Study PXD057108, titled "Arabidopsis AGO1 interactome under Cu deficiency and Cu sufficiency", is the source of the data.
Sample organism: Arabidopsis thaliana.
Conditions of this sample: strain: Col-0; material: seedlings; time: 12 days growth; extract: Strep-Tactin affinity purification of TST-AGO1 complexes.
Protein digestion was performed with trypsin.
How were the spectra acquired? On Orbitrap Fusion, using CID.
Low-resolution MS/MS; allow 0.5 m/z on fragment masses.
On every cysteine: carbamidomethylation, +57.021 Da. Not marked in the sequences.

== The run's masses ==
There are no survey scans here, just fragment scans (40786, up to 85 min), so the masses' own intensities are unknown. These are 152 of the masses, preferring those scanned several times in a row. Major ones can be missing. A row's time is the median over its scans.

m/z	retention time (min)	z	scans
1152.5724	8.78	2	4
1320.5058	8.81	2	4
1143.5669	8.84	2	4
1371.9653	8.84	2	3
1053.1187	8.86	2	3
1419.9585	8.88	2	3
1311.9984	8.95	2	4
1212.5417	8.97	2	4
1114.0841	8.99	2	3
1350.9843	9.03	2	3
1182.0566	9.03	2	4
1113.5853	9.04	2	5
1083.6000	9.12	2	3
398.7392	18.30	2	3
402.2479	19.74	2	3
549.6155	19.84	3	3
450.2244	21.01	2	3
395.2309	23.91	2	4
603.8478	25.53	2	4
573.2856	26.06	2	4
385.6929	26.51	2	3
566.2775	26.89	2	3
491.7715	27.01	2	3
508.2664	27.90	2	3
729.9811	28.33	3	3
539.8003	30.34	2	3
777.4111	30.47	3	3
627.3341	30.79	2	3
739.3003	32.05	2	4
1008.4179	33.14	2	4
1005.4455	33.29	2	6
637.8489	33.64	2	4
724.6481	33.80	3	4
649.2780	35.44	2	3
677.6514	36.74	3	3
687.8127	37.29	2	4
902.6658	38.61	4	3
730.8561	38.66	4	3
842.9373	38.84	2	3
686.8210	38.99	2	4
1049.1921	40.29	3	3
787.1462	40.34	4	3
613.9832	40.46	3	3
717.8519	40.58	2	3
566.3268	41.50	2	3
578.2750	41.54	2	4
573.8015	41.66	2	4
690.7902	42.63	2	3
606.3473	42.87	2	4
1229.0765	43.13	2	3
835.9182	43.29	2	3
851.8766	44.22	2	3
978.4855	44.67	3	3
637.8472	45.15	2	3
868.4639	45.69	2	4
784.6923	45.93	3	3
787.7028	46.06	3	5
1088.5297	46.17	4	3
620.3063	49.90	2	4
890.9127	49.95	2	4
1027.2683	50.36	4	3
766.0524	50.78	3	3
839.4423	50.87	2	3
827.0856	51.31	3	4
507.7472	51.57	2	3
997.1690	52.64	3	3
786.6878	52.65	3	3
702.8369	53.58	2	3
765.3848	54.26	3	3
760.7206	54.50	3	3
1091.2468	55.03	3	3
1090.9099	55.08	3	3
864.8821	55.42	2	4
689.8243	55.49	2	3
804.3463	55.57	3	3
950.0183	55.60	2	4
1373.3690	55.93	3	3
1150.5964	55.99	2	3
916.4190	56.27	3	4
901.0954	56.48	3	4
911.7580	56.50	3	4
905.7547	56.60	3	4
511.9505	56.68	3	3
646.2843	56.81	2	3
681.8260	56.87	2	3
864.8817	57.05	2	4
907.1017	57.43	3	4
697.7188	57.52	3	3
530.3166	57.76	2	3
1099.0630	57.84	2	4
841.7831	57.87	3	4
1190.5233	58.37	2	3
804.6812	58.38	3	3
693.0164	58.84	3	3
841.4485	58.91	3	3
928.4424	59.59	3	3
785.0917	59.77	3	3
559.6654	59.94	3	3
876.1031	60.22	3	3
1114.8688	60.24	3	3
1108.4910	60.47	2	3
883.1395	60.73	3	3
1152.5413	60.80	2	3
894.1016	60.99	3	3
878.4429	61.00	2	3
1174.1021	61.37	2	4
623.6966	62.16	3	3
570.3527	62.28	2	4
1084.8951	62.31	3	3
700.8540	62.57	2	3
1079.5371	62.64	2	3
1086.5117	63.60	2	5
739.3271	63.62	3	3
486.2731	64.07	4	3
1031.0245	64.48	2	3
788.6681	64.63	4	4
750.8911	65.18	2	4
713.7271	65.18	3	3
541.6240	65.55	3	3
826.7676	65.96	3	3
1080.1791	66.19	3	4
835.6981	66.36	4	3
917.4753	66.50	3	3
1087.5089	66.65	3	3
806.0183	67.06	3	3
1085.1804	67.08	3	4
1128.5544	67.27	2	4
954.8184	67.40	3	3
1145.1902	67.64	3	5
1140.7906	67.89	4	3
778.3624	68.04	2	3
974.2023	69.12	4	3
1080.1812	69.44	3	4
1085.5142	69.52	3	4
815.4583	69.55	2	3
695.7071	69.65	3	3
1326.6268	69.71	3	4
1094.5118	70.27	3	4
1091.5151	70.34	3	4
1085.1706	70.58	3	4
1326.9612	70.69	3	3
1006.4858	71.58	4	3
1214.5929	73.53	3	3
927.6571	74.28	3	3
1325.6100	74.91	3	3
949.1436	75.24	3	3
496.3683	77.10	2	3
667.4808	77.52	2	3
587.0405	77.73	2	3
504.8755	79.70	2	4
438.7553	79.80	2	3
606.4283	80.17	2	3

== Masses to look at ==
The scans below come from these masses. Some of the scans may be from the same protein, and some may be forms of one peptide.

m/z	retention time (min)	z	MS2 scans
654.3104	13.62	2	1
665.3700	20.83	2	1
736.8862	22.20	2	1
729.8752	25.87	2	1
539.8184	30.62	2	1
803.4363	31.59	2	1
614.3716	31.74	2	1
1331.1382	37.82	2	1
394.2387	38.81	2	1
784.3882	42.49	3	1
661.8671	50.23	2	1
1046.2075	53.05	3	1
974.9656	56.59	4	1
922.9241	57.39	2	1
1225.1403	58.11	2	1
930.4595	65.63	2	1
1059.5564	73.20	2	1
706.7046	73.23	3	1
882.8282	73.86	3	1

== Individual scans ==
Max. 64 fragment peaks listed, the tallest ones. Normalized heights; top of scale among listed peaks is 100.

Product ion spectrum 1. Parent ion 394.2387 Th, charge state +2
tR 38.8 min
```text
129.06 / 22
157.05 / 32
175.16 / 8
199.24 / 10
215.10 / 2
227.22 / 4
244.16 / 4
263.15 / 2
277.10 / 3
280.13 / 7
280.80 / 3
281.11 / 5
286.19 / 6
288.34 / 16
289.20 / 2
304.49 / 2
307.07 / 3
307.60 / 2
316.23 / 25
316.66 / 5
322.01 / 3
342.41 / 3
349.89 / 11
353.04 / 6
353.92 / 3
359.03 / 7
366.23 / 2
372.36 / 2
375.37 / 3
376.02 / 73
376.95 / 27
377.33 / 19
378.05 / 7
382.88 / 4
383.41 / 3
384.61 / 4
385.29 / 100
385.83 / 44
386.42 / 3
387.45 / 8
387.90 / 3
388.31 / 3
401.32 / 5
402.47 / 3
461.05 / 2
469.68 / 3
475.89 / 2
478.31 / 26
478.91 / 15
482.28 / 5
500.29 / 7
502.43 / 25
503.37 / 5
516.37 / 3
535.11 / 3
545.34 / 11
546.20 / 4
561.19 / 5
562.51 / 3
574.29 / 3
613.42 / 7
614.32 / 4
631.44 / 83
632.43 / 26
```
Possible peptides:
- GVETLLR (98%)
Protein: SWIB complex BAF60b domain-containing protein (At4g22360, Q93YR5)
Fragment matches:
175.16,y1
288.34,y2
401.32,y3
502.43,y4
631.44,y5
316.23,y5 2+
157.05,b2
286.19,b3
500.29,b5
482.28,b5-H2O
129.06,a2
385.29,precursor-H2O 2+
503.37,y4 isotope
632.43,y5 isotope

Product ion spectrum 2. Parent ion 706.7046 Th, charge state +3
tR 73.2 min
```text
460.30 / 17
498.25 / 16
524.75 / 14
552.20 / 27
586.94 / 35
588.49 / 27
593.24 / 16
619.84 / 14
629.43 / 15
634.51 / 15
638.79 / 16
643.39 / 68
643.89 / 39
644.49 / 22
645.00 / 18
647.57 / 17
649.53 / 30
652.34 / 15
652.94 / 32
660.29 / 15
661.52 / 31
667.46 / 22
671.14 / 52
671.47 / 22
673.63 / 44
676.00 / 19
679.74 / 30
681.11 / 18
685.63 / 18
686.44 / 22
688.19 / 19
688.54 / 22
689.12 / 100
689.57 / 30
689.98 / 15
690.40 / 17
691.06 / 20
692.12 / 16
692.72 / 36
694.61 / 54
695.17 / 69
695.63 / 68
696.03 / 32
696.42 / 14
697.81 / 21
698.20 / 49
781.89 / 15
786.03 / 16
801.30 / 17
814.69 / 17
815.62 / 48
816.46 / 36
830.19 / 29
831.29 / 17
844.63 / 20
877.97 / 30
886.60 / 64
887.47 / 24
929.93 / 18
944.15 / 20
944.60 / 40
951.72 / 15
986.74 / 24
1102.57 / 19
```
Possible peptides:
- QSDPSSLTSLSSIVQQLEAK (90%)
Protein: SWIB complex BAF60b domain-containing protein (At4g22360, Q93YR5)
Fragment matches:
460.30,y4
588.49,y5
815.62,y7
1102.57,y10
830.19,b16 2+
886.60,b17 2+
498.25,b5-NH3
586.94,b12-H2O 2+
552.20,y10 2+ or b11 2+
652.34,b13 2+ or y12 2+
986.74,b19 2+ or y19-H2O 2+

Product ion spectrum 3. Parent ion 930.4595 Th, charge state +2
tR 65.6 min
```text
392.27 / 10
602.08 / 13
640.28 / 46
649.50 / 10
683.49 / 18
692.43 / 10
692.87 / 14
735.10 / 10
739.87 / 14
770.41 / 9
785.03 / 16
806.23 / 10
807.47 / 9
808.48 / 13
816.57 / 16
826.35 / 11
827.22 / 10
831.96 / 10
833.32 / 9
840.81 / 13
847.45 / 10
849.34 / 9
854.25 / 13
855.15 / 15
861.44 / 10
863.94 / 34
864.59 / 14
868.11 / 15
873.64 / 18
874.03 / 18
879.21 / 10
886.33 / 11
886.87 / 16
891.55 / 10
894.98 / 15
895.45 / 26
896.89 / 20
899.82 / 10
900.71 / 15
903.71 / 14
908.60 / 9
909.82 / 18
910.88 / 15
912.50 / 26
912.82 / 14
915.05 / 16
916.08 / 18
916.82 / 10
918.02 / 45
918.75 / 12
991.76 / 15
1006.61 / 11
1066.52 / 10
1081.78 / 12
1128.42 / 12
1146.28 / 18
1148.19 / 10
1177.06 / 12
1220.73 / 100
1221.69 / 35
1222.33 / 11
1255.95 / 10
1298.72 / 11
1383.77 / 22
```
Possible peptides:
- VFGGLFKQETIYIDDD (90%)
Protein: Protein PLASTID TRANSCRIPTIONALLY ACTIVE 16, chloroplastic (PTAC16, Q9STF2)
Fragment matches:
640.28,y5
854.25,y7
1006.61,b9
1220.73,b11
1383.77,b12
863.94,b15 2+
1221.69,b11 isotope

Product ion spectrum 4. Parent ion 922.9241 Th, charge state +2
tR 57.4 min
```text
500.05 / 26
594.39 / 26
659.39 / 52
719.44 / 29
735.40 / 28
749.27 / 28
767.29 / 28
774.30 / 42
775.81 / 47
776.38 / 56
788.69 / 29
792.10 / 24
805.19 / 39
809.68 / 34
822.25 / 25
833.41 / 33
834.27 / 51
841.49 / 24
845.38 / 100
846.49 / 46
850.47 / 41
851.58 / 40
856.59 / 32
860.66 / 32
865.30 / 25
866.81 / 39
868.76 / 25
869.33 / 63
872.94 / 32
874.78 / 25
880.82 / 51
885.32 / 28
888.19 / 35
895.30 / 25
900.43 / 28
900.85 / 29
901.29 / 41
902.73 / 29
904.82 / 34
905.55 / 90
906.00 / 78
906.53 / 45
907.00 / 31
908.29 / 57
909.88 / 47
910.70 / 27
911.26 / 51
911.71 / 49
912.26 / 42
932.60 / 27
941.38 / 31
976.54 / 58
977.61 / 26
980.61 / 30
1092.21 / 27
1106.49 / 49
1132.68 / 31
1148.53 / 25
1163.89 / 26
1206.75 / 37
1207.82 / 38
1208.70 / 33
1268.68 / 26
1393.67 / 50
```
Possible peptides:
- FFGTGETEMADEEIIR (90%)
Protein: SWIB complex BAF60b domain-containing protein (At4g22360, Q93YR5)
Fragment matches:
659.39,y5
774.30,y6
845.38,y7
976.54,y8
1206.75,y10
775.81,y14 2+
869.33,b8
846.49,y7 isotope
977.61,y8 isotope

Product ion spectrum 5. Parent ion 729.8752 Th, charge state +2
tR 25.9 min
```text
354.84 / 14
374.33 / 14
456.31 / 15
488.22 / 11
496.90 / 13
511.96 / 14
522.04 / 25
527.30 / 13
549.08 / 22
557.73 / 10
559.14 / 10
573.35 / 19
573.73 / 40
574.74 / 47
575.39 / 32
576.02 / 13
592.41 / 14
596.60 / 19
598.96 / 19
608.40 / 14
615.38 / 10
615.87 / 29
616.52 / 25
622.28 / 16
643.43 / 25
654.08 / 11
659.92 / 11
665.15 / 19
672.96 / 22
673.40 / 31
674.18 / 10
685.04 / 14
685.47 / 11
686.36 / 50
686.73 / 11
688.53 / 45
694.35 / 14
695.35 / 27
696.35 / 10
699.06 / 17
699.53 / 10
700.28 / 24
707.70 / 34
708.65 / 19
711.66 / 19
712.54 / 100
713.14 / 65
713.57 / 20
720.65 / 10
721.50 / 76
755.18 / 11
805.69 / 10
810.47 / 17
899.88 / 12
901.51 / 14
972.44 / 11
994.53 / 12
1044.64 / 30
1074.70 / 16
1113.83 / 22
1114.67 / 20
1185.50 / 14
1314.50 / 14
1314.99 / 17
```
Possible peptides:
- TMAERDPVAAAAQK (90%)
Protein: NO-associated protein 1, chloroplastic/mitochondrial (NOA1, Q66GP9)
Fragment matches:
488.22,y5
559.14,y6
686.36,b6-H2O

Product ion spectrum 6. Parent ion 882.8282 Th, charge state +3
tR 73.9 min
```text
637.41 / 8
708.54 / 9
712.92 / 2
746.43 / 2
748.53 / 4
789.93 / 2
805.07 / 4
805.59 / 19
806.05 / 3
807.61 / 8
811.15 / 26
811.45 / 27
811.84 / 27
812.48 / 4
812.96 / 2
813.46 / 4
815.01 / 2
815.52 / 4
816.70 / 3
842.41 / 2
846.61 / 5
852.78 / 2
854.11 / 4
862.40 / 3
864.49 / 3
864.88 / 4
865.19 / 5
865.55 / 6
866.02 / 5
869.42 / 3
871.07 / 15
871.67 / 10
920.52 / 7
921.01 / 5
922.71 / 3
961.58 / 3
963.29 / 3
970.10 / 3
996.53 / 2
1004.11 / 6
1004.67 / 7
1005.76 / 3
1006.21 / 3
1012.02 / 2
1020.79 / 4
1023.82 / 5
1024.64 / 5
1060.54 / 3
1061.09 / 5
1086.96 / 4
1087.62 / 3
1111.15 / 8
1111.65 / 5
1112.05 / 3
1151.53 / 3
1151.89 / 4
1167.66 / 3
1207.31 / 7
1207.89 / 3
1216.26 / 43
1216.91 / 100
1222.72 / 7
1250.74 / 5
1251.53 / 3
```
Possible peptides:
- SQPLTISDLIEKVAQTDVAYTLIK (99%)
Protein: Protein PLASTID TRANSCRIPTIONALLY ACTIVE 16, chloroplastic (PTAC16, Q9STF2)
Fragment matches:
637.41,y5
708.54,y6
807.61,y7
922.71,y8
1222.72,y11
846.61,y15 2+
1004.11,y18 2+
1111.15,y20 2+
1216.26,y22 2+
811.45,y22 3+
748.53,b14 2+
805.59,y22-H2O 3+ or y22-NH3 3+

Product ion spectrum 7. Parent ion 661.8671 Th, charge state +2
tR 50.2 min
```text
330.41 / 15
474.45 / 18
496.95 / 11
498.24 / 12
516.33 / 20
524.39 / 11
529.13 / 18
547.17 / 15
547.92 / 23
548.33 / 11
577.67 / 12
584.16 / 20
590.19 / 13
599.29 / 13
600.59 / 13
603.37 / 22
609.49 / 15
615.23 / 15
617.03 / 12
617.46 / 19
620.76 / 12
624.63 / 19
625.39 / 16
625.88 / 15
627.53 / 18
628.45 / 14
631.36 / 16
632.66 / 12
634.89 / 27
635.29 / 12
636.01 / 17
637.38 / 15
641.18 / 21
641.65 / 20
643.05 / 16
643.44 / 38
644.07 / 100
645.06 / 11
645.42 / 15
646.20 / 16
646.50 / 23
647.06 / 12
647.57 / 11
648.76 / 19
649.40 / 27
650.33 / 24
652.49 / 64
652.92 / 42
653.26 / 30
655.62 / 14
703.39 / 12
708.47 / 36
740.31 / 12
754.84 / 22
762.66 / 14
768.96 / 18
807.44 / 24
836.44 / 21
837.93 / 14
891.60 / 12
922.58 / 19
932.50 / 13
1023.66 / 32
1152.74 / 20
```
Compared with scan 6, the neutral mass is about 1323.74 Da lighter. The peaks in common include that scan's y5, y6, y7 and y8.
Possible peptides:
- VAQ(+0.98)TDVAYTLIK (98%)
Protein: Protein PLASTID TRANSCRIPTIONALLY ACTIVE 16, chloroplastic (PTAC16, Q9STF2)
Fragment matches:
474.45,y4
637.38,y5
708.47,y6
807.44,y7
922.58,y8
1023.66,y9
1152.74,y10
516.33,b5
498.24,b5-H2O
932.50,b9-H2O
652.49,precursor-H2O 2+

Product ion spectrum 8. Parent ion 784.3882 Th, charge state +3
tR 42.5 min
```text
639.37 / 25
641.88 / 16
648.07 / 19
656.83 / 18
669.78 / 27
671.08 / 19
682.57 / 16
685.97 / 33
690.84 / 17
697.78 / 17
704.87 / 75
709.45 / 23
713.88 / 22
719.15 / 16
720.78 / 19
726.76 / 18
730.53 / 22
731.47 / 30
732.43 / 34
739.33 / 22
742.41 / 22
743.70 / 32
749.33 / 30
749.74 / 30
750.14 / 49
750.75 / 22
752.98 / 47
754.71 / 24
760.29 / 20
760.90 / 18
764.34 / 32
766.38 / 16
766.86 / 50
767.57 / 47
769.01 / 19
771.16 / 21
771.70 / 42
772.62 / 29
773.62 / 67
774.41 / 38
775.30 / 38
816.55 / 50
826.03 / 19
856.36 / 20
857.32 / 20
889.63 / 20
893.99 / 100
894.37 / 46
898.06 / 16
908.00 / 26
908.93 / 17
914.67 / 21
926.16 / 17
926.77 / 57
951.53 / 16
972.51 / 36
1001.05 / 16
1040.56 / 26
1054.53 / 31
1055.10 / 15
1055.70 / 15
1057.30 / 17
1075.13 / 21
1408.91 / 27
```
Possible peptides:
- (-17.03)-QQQSSVMLSHGGNASLSVNQAPK (90%)
Protein: SWIB complex BAF60b domain-containing protein (At4g22360, Q93YR5)
Fragment matches:
743.70,y7
690.84,y14 2+
856.36,y17 2+
972.51,b9
669.78,b13 2+
1408.91,b14
898.06,b18 2+
1054.53,b21 2+
704.87,b14 2+ or y21 3+

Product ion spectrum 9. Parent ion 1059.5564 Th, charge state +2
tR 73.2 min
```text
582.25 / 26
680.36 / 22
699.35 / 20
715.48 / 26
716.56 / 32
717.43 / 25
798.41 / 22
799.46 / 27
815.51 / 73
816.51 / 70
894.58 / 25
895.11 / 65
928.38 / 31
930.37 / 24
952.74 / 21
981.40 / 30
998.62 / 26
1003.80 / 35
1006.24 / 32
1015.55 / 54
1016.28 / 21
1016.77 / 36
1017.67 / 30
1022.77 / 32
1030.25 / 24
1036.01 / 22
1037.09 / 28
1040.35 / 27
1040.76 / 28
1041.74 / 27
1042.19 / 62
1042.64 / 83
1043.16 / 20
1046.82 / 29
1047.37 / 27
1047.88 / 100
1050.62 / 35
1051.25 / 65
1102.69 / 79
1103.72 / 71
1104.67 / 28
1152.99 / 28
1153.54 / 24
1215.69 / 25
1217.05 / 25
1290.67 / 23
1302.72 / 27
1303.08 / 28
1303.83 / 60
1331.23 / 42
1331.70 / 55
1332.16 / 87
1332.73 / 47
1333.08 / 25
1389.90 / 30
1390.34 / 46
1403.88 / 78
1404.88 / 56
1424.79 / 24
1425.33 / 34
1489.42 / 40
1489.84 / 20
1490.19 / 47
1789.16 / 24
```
Possible peptides:
- QSDPSSLTSLSSIVQQLEAK (90%)
Protein: SWIB complex BAF60b domain-containing protein (At4g22360, Q93YR5)
Fragment matches:
716.56,y6
815.51,y7
1015.55,y9
1102.69,y10
1215.69,y11
1303.08,y12
1403.88,y13
894.58,y17 2+
715.48,b7
1303.83,b13
699.35,y6-NH3
798.41,b8-H2O
799.46,b8-NH3
998.62,b10-H2O or y9-NH3
1050.62,precursor-H2O 2+
1404.88,y13 isotope

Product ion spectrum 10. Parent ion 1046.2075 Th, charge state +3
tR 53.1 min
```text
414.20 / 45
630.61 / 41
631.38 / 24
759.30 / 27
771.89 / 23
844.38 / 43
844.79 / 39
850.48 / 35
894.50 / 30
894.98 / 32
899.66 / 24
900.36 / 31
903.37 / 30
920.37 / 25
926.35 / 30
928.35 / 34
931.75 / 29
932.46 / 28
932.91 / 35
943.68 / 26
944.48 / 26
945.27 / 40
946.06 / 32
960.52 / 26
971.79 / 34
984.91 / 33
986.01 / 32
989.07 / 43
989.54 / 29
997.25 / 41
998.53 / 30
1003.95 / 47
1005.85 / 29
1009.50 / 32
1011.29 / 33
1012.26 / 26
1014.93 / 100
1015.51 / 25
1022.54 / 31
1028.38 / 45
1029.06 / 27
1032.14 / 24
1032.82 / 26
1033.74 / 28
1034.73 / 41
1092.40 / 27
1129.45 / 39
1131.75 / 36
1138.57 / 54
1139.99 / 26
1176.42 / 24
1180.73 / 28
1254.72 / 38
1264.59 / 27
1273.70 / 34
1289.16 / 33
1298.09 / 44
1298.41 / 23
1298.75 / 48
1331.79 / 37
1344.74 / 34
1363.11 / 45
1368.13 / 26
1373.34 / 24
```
Possible peptides:
- TEVETKTETTEPISSTAISSTVTLSEPLGK (90%)
Protein: SWIB complex BAF60b domain-containing protein (At4g22360, Q93YR5)
Fragment matches:
414.20,y4
630.61,y6
844.38,y8
943.68,y9
1131.75,y11
1331.79,y13
944.48,y19 2+
1009.50,y20 2+
1289.16,y25 2+
903.37,b17 2+
1003.95,b19 2+
1298.09,b25 2+
894.50,b17-H2O 2+

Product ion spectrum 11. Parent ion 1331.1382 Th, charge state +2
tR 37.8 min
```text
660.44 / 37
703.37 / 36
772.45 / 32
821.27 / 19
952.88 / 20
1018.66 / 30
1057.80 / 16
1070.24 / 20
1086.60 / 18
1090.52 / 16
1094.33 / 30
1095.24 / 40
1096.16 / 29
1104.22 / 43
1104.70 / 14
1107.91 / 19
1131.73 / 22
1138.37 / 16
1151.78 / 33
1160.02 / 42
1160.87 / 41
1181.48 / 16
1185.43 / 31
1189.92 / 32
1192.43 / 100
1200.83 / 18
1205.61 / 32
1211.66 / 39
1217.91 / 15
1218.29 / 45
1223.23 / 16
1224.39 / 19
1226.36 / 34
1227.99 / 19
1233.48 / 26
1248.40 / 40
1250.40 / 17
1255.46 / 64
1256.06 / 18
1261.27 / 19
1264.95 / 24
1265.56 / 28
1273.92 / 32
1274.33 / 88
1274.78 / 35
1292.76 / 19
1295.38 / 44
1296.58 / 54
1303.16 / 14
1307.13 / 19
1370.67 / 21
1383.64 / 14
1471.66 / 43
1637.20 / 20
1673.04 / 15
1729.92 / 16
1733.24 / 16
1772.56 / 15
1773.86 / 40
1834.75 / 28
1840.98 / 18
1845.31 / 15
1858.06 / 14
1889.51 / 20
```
Possible peptides:
- AYNVVVSAEGSNSGSGSSSSEAYKVPK (90%)
Protein: Protein PLASTID TRANSCRIPTIONALLY ACTIVE 16, chloroplastic (PTAC16, Q9STF2)
Fragment matches:
1383.64,y14
1858.06,y19
1107.91,y23 2+
1160.02,b24 2+

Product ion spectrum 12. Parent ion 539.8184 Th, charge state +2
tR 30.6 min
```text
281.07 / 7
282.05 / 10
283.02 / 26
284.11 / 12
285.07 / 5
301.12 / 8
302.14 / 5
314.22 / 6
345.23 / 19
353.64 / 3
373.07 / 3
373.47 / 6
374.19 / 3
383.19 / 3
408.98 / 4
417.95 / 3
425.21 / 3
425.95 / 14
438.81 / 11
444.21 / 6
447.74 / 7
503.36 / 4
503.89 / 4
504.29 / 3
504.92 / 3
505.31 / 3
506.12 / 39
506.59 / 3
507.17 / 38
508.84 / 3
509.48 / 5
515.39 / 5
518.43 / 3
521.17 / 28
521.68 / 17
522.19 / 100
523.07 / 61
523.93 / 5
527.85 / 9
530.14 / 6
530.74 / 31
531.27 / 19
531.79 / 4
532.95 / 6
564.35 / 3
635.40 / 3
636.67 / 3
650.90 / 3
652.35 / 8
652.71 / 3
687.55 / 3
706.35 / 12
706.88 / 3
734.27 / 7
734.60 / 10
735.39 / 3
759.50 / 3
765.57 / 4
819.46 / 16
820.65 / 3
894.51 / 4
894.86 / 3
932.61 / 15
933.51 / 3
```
Possible peptides:
- ALEIHAVPTK (99%)
Protein: NO-associated protein 1, chloroplastic/mitochondrial (NOA1, Q66GP9)
Fragment matches:
345.23,y3
444.21,y4
515.39,y5
652.35,y6
765.57,y7
894.51,y8
314.22,b3
564.35,b5
283.02,b5 2+
734.60,b7
932.61,b9
438.81,y8-H2O 2+
706.35,a7
530.74,precursor-H2O 2+
933.51,b9 isotope

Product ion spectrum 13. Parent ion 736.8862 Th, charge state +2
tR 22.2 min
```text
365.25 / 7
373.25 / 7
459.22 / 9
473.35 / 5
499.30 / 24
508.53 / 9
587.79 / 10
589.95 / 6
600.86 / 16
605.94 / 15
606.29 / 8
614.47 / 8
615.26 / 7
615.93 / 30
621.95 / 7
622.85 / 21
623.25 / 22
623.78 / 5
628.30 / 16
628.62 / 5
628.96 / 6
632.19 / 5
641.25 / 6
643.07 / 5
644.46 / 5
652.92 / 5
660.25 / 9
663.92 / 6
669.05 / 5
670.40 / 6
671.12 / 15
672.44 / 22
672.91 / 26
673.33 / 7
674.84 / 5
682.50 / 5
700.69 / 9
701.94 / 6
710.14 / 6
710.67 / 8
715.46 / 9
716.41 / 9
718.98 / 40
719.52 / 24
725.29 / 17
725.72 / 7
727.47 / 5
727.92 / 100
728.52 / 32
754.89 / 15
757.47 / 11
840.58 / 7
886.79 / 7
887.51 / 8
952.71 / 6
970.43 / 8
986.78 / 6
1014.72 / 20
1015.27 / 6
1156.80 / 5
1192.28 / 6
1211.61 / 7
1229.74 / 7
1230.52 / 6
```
Possible peptides:
- ELTDKEEEVRPK (99%)
Protein: NO-associated protein 1, chloroplastic/mitochondrial (NOA1, Q66GP9)
Fragment matches:
499.30,y4
628.30,y5
757.47,y6
1014.72,y8
615.93,y10 2+
672.44,y11 2+
459.22,b4
716.41,b6
1229.74,b10
1211.61,b10-H2O
727.92,precursor-H2O 2+

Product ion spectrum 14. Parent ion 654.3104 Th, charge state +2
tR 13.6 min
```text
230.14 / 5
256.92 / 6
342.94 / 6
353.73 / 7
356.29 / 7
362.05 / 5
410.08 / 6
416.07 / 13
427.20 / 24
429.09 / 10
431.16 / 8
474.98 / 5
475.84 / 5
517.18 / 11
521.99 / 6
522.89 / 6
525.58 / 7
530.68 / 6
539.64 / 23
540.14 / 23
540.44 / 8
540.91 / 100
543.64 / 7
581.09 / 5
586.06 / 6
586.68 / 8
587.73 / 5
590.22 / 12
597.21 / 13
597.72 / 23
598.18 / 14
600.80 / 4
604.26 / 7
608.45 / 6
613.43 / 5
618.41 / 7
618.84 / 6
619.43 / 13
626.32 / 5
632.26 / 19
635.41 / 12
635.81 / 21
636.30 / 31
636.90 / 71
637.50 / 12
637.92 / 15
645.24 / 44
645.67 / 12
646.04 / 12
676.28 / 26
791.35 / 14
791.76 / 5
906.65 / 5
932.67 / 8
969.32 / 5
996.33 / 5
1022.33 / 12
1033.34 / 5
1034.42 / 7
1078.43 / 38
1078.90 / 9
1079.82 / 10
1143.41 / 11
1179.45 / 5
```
Possible peptides:
- TKGDDDSEGKQK (99%)
Protein: Protein PLASTID TRANSCRIPTIONALLY ACTIVE 16, chloroplastic (PTAC16, Q9STF2)
Fragment matches:
676.28,y6
791.35,y7
1078.43,y10
539.64,y10 2+
230.14,b2
517.18,b5
632.26,b6
1033.34,b10
1143.41,b11-H2O
645.24,precursor-H2O 2+

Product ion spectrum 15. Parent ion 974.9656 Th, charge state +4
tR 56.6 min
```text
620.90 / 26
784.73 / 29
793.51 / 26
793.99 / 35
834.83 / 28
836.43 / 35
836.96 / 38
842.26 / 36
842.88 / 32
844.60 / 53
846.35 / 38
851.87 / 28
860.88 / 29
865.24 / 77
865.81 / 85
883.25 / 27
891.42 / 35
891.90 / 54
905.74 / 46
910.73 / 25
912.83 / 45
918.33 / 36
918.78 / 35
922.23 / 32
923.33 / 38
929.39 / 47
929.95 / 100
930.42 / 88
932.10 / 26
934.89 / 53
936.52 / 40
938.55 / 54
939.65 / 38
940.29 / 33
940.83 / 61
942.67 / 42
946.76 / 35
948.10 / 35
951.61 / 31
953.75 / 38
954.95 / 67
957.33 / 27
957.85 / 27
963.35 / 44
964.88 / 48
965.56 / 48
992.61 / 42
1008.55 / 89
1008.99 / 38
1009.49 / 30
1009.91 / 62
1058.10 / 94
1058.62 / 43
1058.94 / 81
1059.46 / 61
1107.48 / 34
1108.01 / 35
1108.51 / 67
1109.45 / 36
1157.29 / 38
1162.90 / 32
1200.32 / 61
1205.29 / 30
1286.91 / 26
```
Possible peptides:
- TSLTEDFSPEKAYNVVVSAEGSN(+0.98)SGSGSSSSEAYKVPK (40%)
Protein: Protein PLASTID TRANSCRIPTIONALLY ACTIVE 16, chloroplastic (PTAC16, Q9STF2), if the peptide is right
Fragment matches:
1008.55,y9
793.51,y16 2+
929.95,y19 2+
965.56,y20 2+
1008.99,y21 2+
1058.62,y22 2+
1108.01,y23 2+
1107.48,b10
932.10,b17-H2O 2+

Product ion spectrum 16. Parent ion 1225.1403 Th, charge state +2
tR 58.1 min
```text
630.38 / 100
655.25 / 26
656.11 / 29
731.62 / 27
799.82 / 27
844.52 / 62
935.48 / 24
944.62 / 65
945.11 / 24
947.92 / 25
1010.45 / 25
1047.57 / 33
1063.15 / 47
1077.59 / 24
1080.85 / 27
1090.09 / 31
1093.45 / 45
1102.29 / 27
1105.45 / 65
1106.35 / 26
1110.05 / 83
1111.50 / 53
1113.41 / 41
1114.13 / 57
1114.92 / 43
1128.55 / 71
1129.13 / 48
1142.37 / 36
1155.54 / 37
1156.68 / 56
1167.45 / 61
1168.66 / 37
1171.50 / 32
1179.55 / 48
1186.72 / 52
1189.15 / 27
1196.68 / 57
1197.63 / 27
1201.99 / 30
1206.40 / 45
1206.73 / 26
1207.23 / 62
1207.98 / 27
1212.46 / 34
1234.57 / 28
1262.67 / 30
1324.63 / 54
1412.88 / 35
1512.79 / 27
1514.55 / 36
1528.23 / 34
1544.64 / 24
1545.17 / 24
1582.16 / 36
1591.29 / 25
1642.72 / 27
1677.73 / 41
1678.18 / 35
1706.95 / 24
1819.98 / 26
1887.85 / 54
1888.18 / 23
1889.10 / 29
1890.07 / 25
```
Compared with scan 10, the neutral mass is about 687.33 Da lighter. Recurring here: scan 10's y6, y8 and y19 2+.
Possible peptides:
- TETTEPISSTAISSTVTLSEPLGK (90%)
Protein: SWIB complex BAF60b domain-containing protein (At4g22360, Q93YR5)
Fragment matches:
630.38,y6
844.52,y8
1677.73,y17
1887.85,y19
944.62,y19 2+
1110.05,y22 2+
1047.57,b10
1706.95,b17
1819.98,b18
935.48,y19-H2O 2+

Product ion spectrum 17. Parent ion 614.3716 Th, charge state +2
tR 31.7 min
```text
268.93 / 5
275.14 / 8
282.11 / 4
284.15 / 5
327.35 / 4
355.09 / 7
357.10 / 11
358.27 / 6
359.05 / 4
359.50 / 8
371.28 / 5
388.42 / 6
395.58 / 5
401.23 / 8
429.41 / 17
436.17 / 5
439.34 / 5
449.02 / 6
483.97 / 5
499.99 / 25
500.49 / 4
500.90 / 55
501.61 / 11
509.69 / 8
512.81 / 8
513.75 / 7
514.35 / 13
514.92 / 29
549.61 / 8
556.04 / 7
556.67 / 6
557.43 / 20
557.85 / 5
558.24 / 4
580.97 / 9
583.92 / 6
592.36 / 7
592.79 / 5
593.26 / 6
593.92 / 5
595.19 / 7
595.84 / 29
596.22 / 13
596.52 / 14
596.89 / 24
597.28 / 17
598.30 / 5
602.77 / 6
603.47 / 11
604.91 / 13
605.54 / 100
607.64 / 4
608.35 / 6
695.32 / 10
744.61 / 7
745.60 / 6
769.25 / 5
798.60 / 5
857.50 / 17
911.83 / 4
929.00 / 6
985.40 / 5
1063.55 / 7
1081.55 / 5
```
Possible peptides:
- EAVAIKEAVAVK (99%)
Protein: hypothetical protein (AT9943_LOCUS759, A0A5S9TFP6)
Fragment matches:
857.50,y8
429.41,y8 2+
514.35,y10 2+
371.28,b4
282.11,b3-H2O
1063.55,b11-H2O
605.54,precursor-H2O 2+

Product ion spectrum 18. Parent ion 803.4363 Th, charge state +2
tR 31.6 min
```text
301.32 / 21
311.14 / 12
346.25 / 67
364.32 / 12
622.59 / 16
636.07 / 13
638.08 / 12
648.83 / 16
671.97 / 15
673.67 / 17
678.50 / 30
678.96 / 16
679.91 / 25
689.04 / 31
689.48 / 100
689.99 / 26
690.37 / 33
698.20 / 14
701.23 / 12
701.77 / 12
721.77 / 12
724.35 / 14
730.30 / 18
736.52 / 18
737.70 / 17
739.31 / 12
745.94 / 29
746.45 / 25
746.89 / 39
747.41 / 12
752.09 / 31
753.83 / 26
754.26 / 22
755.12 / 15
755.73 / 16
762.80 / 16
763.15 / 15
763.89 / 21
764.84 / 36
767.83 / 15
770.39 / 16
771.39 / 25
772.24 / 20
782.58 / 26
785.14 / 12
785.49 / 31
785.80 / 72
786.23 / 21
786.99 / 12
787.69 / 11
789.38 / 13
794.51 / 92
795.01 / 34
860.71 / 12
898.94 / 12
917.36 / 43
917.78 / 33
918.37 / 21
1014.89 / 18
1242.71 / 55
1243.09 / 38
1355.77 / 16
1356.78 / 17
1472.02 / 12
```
Possible peptides:
- HILPLDPSKDSGQAK (90%)
Protein: SWIB complex BAF60b domain-containing protein (At4g22360, Q93YR5)
Fragment matches:
346.25,y3
917.36,y9
1242.71,y12
1355.77,y13
678.50,y13 2+
364.32,b3
689.48,b6
794.51,precursor-H2O 2+
1356.78,y13 isotope

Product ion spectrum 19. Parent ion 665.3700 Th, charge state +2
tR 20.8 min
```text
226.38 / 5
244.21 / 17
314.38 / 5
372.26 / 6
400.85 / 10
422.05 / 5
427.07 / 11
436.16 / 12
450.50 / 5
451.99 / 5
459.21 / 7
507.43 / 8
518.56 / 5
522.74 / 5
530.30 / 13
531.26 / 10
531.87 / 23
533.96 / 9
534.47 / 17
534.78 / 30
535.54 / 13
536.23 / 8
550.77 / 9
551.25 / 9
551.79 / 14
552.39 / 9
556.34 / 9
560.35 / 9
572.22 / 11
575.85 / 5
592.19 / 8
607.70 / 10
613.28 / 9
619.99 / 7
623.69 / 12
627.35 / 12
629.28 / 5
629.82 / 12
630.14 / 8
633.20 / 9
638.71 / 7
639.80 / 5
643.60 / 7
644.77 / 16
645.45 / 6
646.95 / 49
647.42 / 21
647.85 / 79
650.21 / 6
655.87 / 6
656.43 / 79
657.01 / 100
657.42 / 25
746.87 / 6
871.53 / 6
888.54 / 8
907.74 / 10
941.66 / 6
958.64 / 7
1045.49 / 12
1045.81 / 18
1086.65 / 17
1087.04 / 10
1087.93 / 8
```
Possible peptides:
- QRPSSPFASKPK (99%)
Protein: Protein PLASTID TRANSCRIPTIONALLY ACTIVE 16, chloroplastic (PTAC16, Q9STF2)
Fragment matches:
244.21,y2
372.26,y3
459.21,y4
530.30,y5
1045.81,y10
556.34,b5
871.53,b8
958.64,b9
1086.65,b10
941.66,b9-NH3
656.43,precursor-H2O 2+

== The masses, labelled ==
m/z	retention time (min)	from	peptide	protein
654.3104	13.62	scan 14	TKGDDDSEGKQK	PTAC16
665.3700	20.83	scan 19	QRPSSPFASKPK	PTAC16
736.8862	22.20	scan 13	ELTDKEEEVRPK	NOA1
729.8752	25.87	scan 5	TMAERDPVAAAAQK	NOA1
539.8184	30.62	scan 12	ALEIHAVPTK	NOA1
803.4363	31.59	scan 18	HILPLDPSKDSGQAK	SWIB complex BAF60b domain-containing protein (Q93YR5)
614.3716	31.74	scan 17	EAVAIKEAVAVK	hypothetical protein (A0A5S9TFP6)
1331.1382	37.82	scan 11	AYNVVVSAEGSNSGSGSSSSEAYKVPK	PTAC16
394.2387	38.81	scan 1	GVETLLR	SWIB complex BAF60b domain-containing protein (Q93YR5)
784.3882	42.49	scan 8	(-17.03)-QQQSSVMLSHGGNASLSVNQAPK	SWIB complex BAF60b domain-containing protein (Q93YR5)
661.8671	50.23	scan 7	VAQ(+0.98)TDVAYTLIK	PTAC16
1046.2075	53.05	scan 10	TEVETKTETTEPISSTAISSTVTLSEPLGK	SWIB complex BAF60b domain-containing protein (Q93YR5)
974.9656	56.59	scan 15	TSLTEDFSPEKAYNVVVSAEGSN(+0.98)SGSGSSSSEAYKVPK (only a guess)	PTAC16, if the peptide is right
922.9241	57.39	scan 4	FFGTGETEMADEEIIR	SWIB complex BAF60b domain-containing protein (Q93YR5)
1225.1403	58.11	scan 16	TETTEPISSTAISSTVTLSEPLGK	SWIB complex BAF60b domain-containing protein (Q93YR5)
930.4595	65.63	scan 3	VFGGLFKQETIYIDDD	PTAC16
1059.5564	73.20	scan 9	QSDPSSLTSLSSIVQQLEAK	SWIB complex BAF60b domain-containing protein (Q93YR5)
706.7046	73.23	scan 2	QSDPSSLTSLSSIVQQLEAK	SWIB complex BAF60b domain-containing protein (Q93YR5)
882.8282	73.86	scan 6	SQPLTISDLIEKVAQTDVAYTLIK	PTAC16

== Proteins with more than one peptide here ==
- Scans 1, 2, 4, 8, 9, 10, 16 and 18: 7 peptides of SWIB complex BAF60b domain-containing protein (At4g22360, Q93YR5). These scans cover residues 10-36, 159-181, 270-284 and 288-333 of its 385 residues.
- Scans 3, 6, 7, 11, 14 and 19: 6 peptides of Protein PLASTID TRANSCRIPTIONALLY ACTIVE 16, chloroplastic (PTAC16, Q9STF2). These scans cover residues 41-52, 237-260, 272-298, 470-481 and 495-510 of its 510 residues. Scan 15 may belong here too.
- Scans 5, 12 and 13: 3 peptides of NO-associated protein 1, chloroplastic/mitochondrial (NOA1, Q66GP9). These scans cover residues 302-315, 426-435 and 547-558 of its 561 residues.